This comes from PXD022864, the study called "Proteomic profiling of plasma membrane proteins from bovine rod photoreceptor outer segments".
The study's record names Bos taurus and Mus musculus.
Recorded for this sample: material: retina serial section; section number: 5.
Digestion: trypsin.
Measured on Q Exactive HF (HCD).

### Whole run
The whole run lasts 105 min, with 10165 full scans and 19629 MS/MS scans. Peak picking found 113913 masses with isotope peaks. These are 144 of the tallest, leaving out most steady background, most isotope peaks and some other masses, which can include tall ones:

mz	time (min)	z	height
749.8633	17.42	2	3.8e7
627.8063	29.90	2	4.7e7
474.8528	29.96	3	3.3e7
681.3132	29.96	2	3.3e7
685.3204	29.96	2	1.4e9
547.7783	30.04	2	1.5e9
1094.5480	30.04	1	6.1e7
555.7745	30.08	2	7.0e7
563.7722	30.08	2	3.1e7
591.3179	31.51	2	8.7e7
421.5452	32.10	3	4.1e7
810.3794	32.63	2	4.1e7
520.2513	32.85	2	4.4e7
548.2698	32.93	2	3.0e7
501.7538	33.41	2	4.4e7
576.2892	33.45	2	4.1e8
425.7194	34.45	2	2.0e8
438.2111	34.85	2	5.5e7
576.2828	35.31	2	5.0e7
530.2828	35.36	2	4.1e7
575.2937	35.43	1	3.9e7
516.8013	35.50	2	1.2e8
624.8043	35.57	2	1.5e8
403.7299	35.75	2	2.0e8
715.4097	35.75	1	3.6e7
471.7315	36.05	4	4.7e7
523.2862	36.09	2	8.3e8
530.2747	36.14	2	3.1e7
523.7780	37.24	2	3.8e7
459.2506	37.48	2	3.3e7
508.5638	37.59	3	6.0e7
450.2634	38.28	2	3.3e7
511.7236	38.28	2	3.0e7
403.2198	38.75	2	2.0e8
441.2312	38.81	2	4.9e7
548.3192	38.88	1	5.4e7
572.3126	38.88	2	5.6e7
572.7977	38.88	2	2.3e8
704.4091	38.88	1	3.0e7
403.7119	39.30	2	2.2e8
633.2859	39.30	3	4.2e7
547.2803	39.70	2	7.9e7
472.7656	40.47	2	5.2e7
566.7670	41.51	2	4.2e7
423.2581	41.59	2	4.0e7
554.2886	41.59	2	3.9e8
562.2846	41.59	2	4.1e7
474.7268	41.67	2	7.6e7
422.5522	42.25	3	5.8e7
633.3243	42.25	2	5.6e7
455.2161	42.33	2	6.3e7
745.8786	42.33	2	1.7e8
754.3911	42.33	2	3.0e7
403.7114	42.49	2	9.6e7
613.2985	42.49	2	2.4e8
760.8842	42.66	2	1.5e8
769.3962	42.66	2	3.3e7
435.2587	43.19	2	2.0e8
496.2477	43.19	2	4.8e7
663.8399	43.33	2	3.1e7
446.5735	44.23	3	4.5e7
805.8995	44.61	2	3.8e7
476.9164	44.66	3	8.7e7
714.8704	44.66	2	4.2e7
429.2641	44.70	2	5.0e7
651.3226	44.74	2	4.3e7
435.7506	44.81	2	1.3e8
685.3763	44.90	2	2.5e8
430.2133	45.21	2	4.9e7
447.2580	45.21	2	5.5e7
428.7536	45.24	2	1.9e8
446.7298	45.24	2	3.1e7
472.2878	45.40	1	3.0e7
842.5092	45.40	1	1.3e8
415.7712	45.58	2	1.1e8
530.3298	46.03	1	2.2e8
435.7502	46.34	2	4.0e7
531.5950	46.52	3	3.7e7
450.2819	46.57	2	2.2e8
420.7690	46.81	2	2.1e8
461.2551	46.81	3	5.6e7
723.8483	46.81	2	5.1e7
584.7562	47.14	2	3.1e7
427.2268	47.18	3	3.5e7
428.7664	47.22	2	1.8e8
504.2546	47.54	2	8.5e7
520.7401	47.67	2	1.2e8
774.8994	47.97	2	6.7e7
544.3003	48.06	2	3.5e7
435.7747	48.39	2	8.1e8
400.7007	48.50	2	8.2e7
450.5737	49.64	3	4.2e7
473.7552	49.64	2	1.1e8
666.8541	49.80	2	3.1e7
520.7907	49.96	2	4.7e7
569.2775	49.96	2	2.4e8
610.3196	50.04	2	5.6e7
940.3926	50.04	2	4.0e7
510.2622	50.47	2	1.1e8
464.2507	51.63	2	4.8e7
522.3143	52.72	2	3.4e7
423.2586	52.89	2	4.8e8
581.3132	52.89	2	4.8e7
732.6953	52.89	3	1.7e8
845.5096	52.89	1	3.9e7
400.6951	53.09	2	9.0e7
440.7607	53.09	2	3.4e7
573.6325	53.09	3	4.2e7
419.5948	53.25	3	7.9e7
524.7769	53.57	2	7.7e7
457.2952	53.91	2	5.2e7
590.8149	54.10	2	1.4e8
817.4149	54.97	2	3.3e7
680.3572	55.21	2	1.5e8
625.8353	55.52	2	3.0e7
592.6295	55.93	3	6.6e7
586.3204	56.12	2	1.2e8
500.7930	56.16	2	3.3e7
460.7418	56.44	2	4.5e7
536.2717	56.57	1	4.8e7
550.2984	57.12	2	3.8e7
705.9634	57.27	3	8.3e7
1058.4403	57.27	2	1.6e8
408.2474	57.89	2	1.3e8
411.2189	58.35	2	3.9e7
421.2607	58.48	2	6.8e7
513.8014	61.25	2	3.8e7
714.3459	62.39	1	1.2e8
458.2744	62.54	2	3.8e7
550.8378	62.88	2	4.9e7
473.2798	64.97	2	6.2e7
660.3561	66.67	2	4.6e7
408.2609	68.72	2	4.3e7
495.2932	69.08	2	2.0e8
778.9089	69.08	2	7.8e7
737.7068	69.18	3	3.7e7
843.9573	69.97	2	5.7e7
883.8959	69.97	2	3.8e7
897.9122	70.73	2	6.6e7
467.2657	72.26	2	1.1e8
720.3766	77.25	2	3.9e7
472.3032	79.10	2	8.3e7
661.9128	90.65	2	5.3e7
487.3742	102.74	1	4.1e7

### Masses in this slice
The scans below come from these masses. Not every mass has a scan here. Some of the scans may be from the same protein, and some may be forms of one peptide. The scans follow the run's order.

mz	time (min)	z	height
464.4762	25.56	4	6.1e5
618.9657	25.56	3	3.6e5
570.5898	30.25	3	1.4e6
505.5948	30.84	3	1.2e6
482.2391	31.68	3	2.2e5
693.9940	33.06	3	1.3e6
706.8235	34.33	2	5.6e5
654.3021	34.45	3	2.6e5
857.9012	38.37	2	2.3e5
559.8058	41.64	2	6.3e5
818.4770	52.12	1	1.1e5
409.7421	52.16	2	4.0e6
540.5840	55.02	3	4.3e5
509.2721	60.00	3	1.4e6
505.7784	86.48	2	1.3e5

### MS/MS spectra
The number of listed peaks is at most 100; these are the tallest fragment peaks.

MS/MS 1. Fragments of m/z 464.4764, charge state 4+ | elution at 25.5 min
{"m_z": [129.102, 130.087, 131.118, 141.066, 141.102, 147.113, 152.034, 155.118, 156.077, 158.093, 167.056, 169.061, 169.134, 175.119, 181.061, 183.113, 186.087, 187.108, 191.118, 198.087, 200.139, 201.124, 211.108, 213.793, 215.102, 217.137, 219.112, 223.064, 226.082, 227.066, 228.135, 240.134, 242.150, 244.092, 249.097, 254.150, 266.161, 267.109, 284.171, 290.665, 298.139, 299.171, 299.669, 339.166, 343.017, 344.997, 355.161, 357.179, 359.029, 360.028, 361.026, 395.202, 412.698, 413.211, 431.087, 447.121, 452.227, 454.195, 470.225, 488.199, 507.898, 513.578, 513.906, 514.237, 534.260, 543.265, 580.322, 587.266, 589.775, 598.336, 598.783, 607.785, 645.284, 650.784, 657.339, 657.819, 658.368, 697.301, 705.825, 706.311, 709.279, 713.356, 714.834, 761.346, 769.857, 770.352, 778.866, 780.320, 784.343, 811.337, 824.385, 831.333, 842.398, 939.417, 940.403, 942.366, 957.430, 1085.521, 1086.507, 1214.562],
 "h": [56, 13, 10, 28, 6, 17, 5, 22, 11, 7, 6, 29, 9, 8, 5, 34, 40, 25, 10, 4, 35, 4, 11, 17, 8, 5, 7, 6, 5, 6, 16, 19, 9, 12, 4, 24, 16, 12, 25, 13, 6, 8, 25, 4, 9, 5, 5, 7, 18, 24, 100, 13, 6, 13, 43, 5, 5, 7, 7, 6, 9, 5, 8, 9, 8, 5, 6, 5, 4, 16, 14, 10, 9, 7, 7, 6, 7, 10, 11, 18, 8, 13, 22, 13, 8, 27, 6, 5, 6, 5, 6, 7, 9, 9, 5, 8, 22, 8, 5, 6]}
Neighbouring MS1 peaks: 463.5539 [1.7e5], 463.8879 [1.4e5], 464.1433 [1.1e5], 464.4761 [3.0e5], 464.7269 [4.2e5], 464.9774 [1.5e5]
Putative peptide: ANIQDVEKDEDGKEHK
Confidence: 99%
Also possible: -
Fragment ions: 129.102 [y1-H2O], 130.087 [y1-NH3], 147.113 [y1], 158.093 [a2], 169.061 [b2-NH3], 186.087 [b2], 266.161 [y2-H2O], 284.171 [y2], 290.665 [y5-H2O++], 299.171 [b3], 299.669 [y5++], 357.179 [y6++], 395.202 [y3-H2O], 412.698 [y7-H2O++], 413.211 [y3], 452.227 [GKEH internal], 488.199 [KDED internal], 534.260 [y9-H2O++], 543.265 [y9++], 580.322 [y5-H2O], 598.336 [y5], 598.783 [y10-H2O++], 607.785 [y10++], 705.825 [y12-H2O++], 713.356 [y6], 714.834 [y12++], 769.857 [y13-H2O++], 770.352 [y13-NH3++], 778.866 [y13++], 824.385 [y7-H2O], 842.398 [y7], 939.417 [y8-H2O], 940.403 [y8-NH3], 957.430 [y8], 1085.521 [y9], 1214.562 [y10]

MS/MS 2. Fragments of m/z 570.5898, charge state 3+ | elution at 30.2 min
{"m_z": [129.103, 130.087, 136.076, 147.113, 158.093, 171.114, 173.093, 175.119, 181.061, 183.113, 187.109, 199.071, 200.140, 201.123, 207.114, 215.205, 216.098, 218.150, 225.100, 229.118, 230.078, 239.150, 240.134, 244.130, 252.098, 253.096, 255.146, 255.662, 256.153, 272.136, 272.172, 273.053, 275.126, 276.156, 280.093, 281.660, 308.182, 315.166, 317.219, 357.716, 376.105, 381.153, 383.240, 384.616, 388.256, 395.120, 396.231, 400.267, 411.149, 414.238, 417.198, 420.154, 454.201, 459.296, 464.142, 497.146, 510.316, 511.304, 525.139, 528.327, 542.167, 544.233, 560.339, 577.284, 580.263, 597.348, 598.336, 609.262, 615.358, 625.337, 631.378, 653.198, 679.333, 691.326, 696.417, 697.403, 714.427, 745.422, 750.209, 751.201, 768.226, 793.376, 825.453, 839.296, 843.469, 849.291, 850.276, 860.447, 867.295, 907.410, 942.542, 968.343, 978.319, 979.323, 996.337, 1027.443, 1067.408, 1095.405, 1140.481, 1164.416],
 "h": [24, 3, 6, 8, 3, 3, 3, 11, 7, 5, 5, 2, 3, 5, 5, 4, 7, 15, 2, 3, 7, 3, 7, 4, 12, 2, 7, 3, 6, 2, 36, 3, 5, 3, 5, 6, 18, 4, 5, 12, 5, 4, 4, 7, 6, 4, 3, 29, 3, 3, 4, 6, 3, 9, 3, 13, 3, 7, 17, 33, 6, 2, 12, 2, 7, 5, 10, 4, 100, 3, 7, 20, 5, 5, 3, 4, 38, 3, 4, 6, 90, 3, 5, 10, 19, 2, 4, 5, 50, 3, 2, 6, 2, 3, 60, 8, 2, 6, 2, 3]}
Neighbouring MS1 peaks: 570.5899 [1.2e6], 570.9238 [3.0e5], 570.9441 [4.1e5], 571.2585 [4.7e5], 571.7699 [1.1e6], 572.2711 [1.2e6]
Putative peptide: C[+39.9949]EDHQDVEVSQKPR
Confidence: 75%
Also possible: -
Fragment ions: 158.093 [y1-NH3], 175.119 [y1], 187.109 [VS internal], 201.123 [VE-CO internal], 216.098 [SQ internal], 229.118 [VE internal], 255.146 [y2-NH3], 256.153 [y4-NH3++], 272.172 [y2], 273.053 [b2], 308.182 [y5++], 315.166 [VSQ internal], 357.716 [y6++], 376.105 [b6-NH3++], 381.153 [DHQ internal], 383.240 [y3-NH3], 384.616 [b6++], 400.267 [y3], 497.146 [a4], 510.316 [y4-H2O], 511.304 [y4-NH3], 525.139 [b4], 528.327 [y4], 597.348 [y5-H2O], 598.336 [y5-NH3], 615.358 [y5], 653.198 [b5], 696.417 [y6-H2O], 697.403 [y6-NH3], 714.427 [y6], 750.209 [b6-H2O], 751.201 [b6-NH3], 768.226 [b6], 825.453 [y7-H2O], 839.296 [a7], 843.469 [y7], 849.291 [b7-H2O], 850.276 [b7-NH3], 867.295 [b7], 942.542 [y8], 968.343 [a8], 978.319 [b8-H2O], 996.337 [b8], 1067.408 [a9], 1095.405 [b9]

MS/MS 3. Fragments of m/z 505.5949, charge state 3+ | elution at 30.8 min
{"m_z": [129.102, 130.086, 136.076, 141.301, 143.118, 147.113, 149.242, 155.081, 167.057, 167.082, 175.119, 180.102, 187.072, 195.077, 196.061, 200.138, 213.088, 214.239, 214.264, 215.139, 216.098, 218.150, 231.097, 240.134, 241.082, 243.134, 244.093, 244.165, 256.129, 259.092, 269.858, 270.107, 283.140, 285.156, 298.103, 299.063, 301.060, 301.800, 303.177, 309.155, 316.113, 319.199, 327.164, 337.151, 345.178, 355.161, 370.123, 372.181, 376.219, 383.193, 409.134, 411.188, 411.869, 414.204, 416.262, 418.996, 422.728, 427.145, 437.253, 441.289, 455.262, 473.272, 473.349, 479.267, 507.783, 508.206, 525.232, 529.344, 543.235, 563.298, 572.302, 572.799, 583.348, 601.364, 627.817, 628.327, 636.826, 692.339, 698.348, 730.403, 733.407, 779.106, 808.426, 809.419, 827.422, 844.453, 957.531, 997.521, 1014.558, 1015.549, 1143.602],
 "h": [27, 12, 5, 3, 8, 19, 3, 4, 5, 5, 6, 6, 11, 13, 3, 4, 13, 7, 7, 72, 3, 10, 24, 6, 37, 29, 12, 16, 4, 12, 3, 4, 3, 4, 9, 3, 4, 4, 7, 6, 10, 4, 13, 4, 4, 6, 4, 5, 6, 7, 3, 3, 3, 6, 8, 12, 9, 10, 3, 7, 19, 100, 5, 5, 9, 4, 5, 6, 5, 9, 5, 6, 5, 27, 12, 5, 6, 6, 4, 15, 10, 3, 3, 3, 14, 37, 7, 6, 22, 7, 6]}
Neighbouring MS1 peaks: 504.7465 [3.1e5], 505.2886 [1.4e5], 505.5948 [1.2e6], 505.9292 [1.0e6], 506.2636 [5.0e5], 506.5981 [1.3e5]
Putative peptide: IEEEGLNEKPGTAK
Confidence: 99%
Also possible: -
Fragment ions: 129.102 [y1-H2O], 130.086 [y1-NH3], 147.113 [y1], 155.081 [PG internal], 180.102 [y4-NH3++], 187.072 [EG internal], 200.138 [y2-H2O], 215.139 [a2], 216.098 [NE-CO internal], 218.150 [y2], 231.097 [EE-CO internal], 241.082 [EE-H2O internal], 243.134 [b2], 244.093 [NE internal], 256.129 [PGT internal], 259.092 [EE internal], 285.156 [GLN internal], 298.103 [EEG-H2O internal], 316.113 [EEG internal], 319.199 [y3], 327.164 [PGTA internal], 372.181 [b3], 376.219 [y4], 422.728 [y8++], 455.262 [y5-H2O], 473.272 [y5], 479.267 [y9++], 507.783 [y10++], 563.298 [y11-H2O++], 572.302 [y11++], 572.799 [y11++ isotope], 601.364 [y6], 627.817 [y12-H2O++], 636.826 [y12++], 692.339 [y13-H2O++], 730.403 [y7], 827.422 [y8-NH3], 844.453 [y8], 957.531 [y9], 997.521 [y10-NH3], 1014.558 [y10], 1143.602 [y11]

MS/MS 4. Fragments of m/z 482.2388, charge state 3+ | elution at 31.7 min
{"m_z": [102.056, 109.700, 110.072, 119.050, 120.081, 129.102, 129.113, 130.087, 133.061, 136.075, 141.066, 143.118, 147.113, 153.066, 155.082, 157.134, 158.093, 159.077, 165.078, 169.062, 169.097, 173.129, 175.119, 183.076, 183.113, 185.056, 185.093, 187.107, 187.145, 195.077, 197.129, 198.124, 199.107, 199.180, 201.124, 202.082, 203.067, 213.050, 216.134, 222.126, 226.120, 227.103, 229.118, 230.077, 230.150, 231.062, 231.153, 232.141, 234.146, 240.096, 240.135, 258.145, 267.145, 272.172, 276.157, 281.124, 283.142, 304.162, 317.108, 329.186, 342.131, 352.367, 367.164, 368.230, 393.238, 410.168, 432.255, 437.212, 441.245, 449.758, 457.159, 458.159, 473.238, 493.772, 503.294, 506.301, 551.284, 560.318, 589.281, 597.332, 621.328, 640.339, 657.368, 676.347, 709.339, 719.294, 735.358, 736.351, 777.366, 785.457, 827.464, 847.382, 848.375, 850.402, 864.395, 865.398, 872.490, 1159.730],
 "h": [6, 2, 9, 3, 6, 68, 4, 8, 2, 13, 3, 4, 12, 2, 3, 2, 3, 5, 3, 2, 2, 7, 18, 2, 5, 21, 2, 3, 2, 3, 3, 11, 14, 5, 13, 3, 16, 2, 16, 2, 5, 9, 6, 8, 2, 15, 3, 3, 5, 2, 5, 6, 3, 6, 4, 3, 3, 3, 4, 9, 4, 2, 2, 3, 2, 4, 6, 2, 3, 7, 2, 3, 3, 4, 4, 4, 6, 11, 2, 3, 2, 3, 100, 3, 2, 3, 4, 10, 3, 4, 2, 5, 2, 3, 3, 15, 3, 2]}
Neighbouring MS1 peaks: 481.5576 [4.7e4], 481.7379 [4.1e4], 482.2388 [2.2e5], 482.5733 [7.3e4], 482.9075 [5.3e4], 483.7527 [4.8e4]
Putative peptide: DDIDNSKPGAGLSR
Confidence: 99%
Also possible: -
Fragment ions: 129.113 [imm R], 158.093 [y1-NH3], 175.119 [y1], 203.067 [a2], 213.050 [b2-H2O], 226.120 [PGA internal], 231.062 [b2], 240.135 [GLS-H2O internal], 258.145 [GLS internal], 283.142 [PGAG internal], 317.108 [DNS internal], 329.186 [y7++], 393.238 [y8++], 432.255 [y4], 493.772 [y10++], 503.294 [y5], 551.284 [y11++], 560.318 [y6], 640.339 [y7-NH3], 657.368 [y7], 785.457 [y8], 872.490 [y9]

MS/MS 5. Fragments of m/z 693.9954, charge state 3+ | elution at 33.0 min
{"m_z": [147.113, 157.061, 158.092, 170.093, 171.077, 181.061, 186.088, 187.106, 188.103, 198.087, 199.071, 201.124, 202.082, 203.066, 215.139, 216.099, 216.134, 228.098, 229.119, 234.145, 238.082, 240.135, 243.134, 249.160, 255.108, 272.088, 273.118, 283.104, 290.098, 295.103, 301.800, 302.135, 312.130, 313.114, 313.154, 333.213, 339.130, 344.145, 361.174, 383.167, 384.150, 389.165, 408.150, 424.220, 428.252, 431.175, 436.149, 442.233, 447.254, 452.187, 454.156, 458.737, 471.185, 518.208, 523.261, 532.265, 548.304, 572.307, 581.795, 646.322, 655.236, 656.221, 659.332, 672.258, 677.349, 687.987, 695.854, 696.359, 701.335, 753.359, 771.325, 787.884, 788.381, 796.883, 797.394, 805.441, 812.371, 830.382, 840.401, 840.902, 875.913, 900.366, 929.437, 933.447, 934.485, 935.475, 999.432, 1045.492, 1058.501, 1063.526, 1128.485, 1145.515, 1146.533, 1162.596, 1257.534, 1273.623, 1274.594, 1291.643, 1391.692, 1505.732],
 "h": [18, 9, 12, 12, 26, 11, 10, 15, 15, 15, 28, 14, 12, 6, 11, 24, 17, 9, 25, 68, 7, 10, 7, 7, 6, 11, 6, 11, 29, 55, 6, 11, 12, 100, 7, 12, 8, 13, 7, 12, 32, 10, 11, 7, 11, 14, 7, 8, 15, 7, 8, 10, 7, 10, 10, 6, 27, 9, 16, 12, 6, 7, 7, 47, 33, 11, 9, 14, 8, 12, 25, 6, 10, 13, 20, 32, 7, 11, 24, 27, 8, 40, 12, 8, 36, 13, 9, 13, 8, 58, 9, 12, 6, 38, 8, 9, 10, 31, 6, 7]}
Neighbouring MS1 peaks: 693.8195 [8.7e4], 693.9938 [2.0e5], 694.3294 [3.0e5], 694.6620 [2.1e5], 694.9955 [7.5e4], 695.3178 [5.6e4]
Putative peptide: QSNASSDVEVEEKETNVSK
Confidence: 99%
Also possible: -
Fragment ions: 147.113 [y1], 158.092 [NA-CO internal], 186.088 [NA internal], 187.106 [VS internal], 188.103 [a2], 198.087 [b2-H2O], 199.071 [b2-NH3], 201.124 [VE-CO internal], 202.082 [SN internal], 203.066 [SD internal], 216.099 [b2], 216.134 [y2-H2O], 229.119 [VE internal], 234.145 [y2], 255.108 [SNA-H2O internal], 272.088 [SSD-H2O internal], 273.118 [SNA internal], 290.098 [SSD internal], 302.135 [SDV internal], 312.130 [b3-H2O], 313.114 [b3-NH3], 333.213 [y3], 344.145 [DVE internal], 383.167 [b4-H2O], 384.150 [b4-NH3], 389.165 [SSDV internal], 431.175 [SDVE internal], 447.254 [y4], 458.737 [y8-H2O++], 471.185 [b5-NH3], 523.261 [y9-H2O++], 532.265 [y9++], 548.304 [y5], 581.795 [y10++], 646.322 [y11++], 659.332 [y6-H2O], 672.258 [b7-H2O], 677.349 [y6], 687.987 [precursor-H2O+++], 695.854 [y12++], 696.359 [y12++ isotope], 753.359 [y13++], 771.325 [b8-H2O], 787.884 [y14-H2O++], 788.381 [y14-NH3++], 796.883 [y14++], 805.441 [y7], 840.401 [y15++], 840.902 [y15++ isotope], 875.913 [y16++], 900.366 [b9-H2O], 934.485 [y8], 999.432 [b10-H2O], 1063.526 [y9], 1128.485 [b11-H2O], 1162.596 [y10], 1257.534 [b12-H2O], 1273.623 [y11-H2O], 1274.594 [y11-NH3], 1291.643 [y11], 1505.732 [y13]

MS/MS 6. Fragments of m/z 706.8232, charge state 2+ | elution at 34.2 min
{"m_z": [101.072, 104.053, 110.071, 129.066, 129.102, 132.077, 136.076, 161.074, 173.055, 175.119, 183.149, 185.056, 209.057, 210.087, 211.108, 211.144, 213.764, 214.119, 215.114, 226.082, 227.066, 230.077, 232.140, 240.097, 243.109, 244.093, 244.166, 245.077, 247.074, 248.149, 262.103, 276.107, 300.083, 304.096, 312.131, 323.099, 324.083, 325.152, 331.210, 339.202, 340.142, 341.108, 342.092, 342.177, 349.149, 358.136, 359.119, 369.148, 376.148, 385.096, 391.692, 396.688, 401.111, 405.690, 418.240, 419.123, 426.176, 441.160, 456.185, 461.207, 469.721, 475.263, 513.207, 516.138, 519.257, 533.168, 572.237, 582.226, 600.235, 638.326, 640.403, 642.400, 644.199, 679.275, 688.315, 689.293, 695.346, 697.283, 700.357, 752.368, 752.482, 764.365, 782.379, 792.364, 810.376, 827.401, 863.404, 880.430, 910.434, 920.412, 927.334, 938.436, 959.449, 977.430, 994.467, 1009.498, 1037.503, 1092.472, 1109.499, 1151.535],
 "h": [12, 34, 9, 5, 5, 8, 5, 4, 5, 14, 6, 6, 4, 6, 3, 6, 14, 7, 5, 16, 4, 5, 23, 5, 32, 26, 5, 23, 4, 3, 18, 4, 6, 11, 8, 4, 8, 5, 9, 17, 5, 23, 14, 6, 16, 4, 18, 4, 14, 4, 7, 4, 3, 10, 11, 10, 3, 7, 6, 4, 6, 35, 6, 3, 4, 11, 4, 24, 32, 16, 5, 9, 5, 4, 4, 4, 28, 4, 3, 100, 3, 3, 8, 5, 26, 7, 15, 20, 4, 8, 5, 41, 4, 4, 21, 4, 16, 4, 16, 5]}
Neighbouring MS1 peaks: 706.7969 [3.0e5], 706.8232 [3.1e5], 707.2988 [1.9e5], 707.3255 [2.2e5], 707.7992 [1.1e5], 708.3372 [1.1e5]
Putative peptide: SSHGSGSPLQVNQD
Confidence: 99%
Also possible: -
Fragment ions: 101.072 [imm Q], 110.071 [imm H], 244.093 [y2-H2O], 245.077 [y2-NH3], 262.103 [y2], 312.131 [b3], 339.202 [PLQ internal], 340.142 [b8-H2O++], 342.177 [QVN internal], 349.149 [b8++], 358.136 [y3-H2O], 359.119 [y3-NH3], 369.148 [b4], 376.148 [y3], 396.688 [b9-H2O++], 405.690 [b9++], 456.185 [b5], 461.207 [b10-NH3++], 469.721 [b10++], 513.207 [b6], 519.257 [b11++], 582.226 [b7-H2O], 600.235 [b7], 679.275 [b8-H2O], 697.283 [b8], 782.379 [a9], 792.364 [b9-H2O], 810.376 [b9], 910.434 [a10], 920.412 [b10-H2O], 938.436 [b10], 1037.503 [b11], 1151.535 [b12]
Looks chimeric with: DGMDNQGGYGSVGR (2+), giving 173.055 [b2], 175.119 [y1], 232.140 [y2], 304.096 [b3], 331.210 [y3], 418.240 [y4], 419.123 [b4], 475.263 [y5], 533.168 [b5], 638.326 [y6], 695.346 [y7], 752.368 [y8], 880.430 [y9], 994.467 [y10], 1109.499 [y11]

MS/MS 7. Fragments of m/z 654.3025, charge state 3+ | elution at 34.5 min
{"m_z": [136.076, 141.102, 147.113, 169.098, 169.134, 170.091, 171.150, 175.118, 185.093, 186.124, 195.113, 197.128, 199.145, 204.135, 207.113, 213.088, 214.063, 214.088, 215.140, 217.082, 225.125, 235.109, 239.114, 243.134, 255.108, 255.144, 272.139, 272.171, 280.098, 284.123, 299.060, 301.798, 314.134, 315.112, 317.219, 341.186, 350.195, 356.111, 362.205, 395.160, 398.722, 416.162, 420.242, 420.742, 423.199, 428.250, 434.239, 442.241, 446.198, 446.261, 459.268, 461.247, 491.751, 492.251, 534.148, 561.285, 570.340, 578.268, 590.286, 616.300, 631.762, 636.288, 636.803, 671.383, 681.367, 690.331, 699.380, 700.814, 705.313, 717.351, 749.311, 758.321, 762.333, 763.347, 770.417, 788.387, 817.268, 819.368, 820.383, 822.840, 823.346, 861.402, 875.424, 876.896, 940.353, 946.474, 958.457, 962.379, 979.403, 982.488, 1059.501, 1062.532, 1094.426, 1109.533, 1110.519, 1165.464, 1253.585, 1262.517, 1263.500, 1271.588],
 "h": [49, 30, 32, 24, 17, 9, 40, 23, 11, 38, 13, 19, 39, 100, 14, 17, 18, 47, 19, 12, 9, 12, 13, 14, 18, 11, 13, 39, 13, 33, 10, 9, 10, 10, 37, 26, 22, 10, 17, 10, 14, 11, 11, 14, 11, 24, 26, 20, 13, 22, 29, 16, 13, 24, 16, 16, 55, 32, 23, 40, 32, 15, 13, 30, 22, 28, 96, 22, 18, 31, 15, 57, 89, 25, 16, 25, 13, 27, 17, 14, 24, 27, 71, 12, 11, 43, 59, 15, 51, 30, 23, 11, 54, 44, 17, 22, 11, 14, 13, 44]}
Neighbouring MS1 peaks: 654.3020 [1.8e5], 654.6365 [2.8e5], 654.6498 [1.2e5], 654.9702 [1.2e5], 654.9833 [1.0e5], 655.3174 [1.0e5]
Putative peptide: DRLGKEPADC[+57.0215]EEDELGK
Confidence: 99%
Also possible: -
Fragment ions: 147.113 [y1], 186.124 [y2-H2O], 204.135 [y2], 255.108 [b2-NH3], 272.139 [b2], 284.123 [PAD internal], 317.219 [y3], 341.186 [b6-H2O++], 350.195 [b6++], 398.722 [b7++], 428.250 [y4-H2O], 434.239 [b8++], 442.241 [b4], 446.261 [y4], 491.751 [b9++], 534.148 [DC[+57.0215]EE internal], 561.285 [y5], 570.340 [b5], 631.762 [y11++], 636.288 [b11++], 671.383 [a6], 681.367 [b6-H2O], 690.331 [y6], 699.380 [b6], 700.814 [b12++], 749.311 [b13-H2O++], 758.321 [b13++], 819.368 [y7], 822.840 [b14++], 823.346 [b14++ isotope], 962.379 [y8-NH3], 979.403 [y8], 982.488 [b9], 1094.426 [y9], 1165.464 [y10], 1262.517 [y11], 1271.588 [b11]

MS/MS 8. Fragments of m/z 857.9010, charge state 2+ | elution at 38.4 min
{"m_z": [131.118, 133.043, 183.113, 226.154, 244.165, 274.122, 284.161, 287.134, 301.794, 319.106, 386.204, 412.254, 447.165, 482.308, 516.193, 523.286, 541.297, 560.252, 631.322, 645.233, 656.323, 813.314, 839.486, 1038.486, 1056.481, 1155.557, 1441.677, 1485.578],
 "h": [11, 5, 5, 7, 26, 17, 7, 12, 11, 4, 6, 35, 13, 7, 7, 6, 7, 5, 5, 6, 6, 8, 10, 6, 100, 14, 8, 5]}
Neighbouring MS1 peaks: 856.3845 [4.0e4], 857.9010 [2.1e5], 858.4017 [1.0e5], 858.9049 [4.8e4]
Putative peptide: IC[+57.0215]TGQVPSSEDEPAPK
Confidence: 90%
Also possible: -
Fragment ions: 133.043 [imm C(cam)], 226.154 [y2-H2O], 244.165 [y2], 274.122 [b2], 284.161 [VPS internal], 287.134 [TGQ internal], 319.106 [C[+57.0215]TG internal], 386.204 [TGQV internal], 412.254 [y4], 447.165 [C[+57.0215]TGQ internal], 516.193 [PSSED internal], 523.286 [y5-H2O], 541.297 [y5], 560.252 [b5], 645.233 [PSSEDE internal], 656.323 [y6], 1056.481 [y10], 1155.557 [y11], 1441.677 [y14]

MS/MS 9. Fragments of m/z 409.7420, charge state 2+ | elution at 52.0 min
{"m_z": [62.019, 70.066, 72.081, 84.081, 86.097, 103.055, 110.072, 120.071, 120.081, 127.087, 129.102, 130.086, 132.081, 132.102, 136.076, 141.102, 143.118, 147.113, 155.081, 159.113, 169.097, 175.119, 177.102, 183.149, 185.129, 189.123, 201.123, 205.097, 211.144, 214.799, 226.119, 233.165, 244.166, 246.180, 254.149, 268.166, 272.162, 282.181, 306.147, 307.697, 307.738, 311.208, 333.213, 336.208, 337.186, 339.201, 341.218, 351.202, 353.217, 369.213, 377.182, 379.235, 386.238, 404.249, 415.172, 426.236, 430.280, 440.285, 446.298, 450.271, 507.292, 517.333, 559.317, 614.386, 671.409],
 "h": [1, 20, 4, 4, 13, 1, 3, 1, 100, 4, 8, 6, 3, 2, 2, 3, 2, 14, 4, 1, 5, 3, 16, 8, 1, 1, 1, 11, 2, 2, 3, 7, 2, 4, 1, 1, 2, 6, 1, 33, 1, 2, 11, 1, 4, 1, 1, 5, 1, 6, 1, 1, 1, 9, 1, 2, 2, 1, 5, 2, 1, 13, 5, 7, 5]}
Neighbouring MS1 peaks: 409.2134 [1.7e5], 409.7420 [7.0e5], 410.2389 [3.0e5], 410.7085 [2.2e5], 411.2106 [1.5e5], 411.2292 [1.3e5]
Putative peptide: FGPALSVK
Confidence: 90%
Also possible: -
Fragment ions: 70.066 [imm P], 72.081 [imm V], 84.081 [imm K-NH3], 86.097 [imm L/I], 120.081 [imm F], 127.087 [GP-CO internal], 129.102 [y1-H2O], 130.086 [y1-NH3], 141.102 [PA-CO internal], 147.113 [y1], 155.081 [GP internal], 169.097 [PA internal], 177.102 [a2], 185.129 [AL internal], 201.123 [LS internal], 205.097 [b2], 226.119 [GPA internal], 246.180 [y2], 254.149 [ALS-H2O internal], 272.162 [ALS internal], 282.181 [PAL internal], 307.697 [y6++], 333.213 [y3], 336.208 [y7++], 339.201 [GPAL internal], 369.213 [PALS internal], 446.298 [y4], 517.333 [y5], 614.386 [y6], 671.409 [y7]

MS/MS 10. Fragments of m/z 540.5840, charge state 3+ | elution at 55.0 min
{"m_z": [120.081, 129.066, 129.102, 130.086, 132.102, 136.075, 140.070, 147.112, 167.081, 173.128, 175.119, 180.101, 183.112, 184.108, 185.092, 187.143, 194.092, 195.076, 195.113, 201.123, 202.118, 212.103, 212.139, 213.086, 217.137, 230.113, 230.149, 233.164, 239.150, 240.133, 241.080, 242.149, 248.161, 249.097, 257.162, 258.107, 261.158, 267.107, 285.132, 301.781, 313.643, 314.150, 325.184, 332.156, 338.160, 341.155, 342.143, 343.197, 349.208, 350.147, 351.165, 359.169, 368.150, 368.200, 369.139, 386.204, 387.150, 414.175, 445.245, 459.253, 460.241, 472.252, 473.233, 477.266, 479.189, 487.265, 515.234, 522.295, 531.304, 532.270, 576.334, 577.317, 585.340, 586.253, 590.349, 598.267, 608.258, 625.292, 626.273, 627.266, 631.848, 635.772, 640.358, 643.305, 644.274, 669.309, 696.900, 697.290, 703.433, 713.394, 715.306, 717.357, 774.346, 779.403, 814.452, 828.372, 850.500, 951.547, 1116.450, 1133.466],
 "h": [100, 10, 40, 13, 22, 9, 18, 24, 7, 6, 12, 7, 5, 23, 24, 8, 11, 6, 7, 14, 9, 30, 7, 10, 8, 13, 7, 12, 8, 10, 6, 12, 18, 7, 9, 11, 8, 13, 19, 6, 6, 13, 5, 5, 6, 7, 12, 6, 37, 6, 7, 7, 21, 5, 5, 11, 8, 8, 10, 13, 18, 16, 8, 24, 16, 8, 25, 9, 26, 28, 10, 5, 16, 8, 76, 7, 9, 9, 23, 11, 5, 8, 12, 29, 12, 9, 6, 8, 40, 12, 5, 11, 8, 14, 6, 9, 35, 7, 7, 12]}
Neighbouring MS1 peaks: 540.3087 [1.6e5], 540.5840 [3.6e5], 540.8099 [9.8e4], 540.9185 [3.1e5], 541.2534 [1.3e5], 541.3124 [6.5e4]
Putative peptide: KQEEQMETEHFAL
Confidence: 99%
Also possible: -
Fragment ions: 120.081 [b2-H2O++], 132.102 [y1], 185.092 [b3-NH3++], 239.150 [b2-H2O], 240.133 [b2-NH3], 257.162 [b2], 313.643 [b5-NH3++], 369.139 [QEE-H2O internal], 386.204 [b3], 387.150 [QEE internal], 414.175 [EHF internal], 487.265 [y4], 625.292 [b5-H2O], 626.273 [b5-NH3], 635.772 [b10++], 643.305 [b5], 717.357 [y6], 774.346 [b6], 1116.450 [b9-NH3]

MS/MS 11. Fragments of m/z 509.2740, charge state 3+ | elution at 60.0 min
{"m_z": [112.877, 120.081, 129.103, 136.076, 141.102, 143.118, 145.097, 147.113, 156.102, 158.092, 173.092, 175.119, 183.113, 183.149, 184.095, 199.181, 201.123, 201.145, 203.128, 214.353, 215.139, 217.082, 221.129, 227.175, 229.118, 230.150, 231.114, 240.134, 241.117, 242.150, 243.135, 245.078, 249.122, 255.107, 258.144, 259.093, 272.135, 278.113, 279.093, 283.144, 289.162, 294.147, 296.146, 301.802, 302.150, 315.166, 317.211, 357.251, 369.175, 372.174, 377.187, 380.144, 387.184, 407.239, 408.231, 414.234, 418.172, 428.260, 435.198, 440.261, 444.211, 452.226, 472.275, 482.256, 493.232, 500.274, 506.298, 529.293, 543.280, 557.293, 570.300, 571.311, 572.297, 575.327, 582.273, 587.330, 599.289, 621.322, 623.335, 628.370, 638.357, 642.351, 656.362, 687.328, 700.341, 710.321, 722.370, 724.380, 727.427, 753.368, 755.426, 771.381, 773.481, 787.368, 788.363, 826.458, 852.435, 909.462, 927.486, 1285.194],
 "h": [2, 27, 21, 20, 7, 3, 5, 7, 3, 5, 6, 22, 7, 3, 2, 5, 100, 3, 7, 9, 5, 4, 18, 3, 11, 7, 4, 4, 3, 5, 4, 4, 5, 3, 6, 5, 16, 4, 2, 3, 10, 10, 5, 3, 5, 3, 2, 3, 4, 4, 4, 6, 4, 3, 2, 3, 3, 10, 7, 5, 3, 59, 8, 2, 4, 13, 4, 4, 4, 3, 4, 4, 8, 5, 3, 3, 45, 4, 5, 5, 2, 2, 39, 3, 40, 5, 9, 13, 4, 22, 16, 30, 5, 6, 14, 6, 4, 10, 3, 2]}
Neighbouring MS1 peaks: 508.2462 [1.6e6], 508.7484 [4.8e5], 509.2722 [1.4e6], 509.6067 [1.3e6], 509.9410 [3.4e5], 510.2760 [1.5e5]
Putative peptide: KEEIVGVATFYNR
Confidence: 99%
Also possible: -
Fragment ions: 120.081 [imm F], 136.076 [imm Y], 145.097 [AT-CO internal], 158.092 [y1-NH3], 173.092 [AT internal], 175.119 [y1], 215.139 [EI-CO internal], 221.129 [TF-CO internal], 230.150 [a2], 231.114 [TF-H2O internal], 240.134 [b2-H2O], 241.117 [b2-NH3], 243.135 [EI internal], 249.122 [TF internal], 258.144 [b2], 259.093 [EE internal], 272.135 [y2-NH3], 278.113 [YN internal], 289.162 [y2], 369.175 [b3-H2O], 372.174 [EEI internal], 377.187 [y6-H2O++], 387.184 [b3], 435.198 [y3-NH3], 452.226 [y3], 472.275 [a4], 482.256 [b4-H2O], 500.274 [b4], 582.273 [y4-NH3], 599.289 [y4], 628.370 [a6], 638.357 [b6-H2O], 656.362 [b6], 700.341 [y5], 753.368 [y6-H2O], 755.426 [b7], 771.381 [y6], 826.458 [b8], 852.435 [y7-H2O], 909.462 [y8-H2O], 927.486 [y8]

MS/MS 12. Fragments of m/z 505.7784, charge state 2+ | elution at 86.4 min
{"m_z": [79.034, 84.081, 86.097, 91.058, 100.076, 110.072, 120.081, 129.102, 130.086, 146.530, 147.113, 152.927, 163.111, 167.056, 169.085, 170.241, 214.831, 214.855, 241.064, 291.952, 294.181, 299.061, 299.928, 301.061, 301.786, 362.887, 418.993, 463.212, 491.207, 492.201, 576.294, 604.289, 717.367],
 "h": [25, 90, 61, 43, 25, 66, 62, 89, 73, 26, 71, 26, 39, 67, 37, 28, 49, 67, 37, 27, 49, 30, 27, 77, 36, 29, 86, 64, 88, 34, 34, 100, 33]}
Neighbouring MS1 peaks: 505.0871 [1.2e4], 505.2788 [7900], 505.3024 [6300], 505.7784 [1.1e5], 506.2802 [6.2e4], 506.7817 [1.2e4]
Putative peptide: C[+39.9949]PLHIIFK
Confidence: 75%
Also possible: -
Fragment ions: 84.081 [imm K-NH3], 86.097 [imm L/I], 110.072 [imm H], 120.081 [imm F], 129.102 [y1-H2O], 130.086 [y1-NH3], 147.113 [y1], 241.064 [b2], 294.181 [y2], 463.212 [a4], 491.207 [b4], 576.294 [a5], 604.289 [b5]

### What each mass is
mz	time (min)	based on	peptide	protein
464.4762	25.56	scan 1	ANIQDVEKDEDGKEHK	Hmgn5
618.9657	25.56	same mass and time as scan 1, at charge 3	ANIQDVEKDEDGKEHK	Hmgn5
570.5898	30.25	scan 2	C[+39.9949]EDHQDVEVSQKPR (uncertain)	Lbhd1, if the peptide is right
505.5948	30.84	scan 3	IEEEGLNEKPGTAK	Hmgn5
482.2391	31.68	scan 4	DDIDNSKPGAGLSR	Gbf1
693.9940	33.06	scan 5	QSNASSDVEVEEKETNVSK	Psip1
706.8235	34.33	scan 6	SSHGSGSPLQVNQD	Lbhd1
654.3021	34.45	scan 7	DRLGKEPADC[+57.0215]EEDELGK	Pde6b
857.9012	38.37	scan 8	IC[+57.0215]TGQVPSSEDEPAPK	Dido1
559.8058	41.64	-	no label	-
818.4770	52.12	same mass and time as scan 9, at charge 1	FGPALSVK	Pabpc1
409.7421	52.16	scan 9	FGPALSVK	Pabpc1
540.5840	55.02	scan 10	KQEEQMETEHFAL	a variant or close relative of Psip1
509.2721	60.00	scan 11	KEEIVGVATFYNR	Pde6b (or a close relative)
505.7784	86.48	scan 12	C[+39.9949]PLHIIFK (uncertain)	Pfkfb2, if the peptide is right

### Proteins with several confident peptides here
- Scans 1 and 3: 2 peptides of High mobility group nucleosome-binding domain-containing protein 5 (Hmgn5, Q9JL35). These scans cover residues 127-142 and 153-166 of its 406 residues.
- Scans 5 and 10: 2 peptides of PC4 and SFRS1-interacting protein (Psip1, Q99JF8) or of its close relatives.
- Scans 7 and 11: 2 peptides of Rod cGMP-specific 3',5'-cyclic phosphodiesterase subunit beta (Pde6b, P23440). These scans cover residues 392-404 and 471-487 of its 856 residues. 1 of the peptides could also come from a close relative.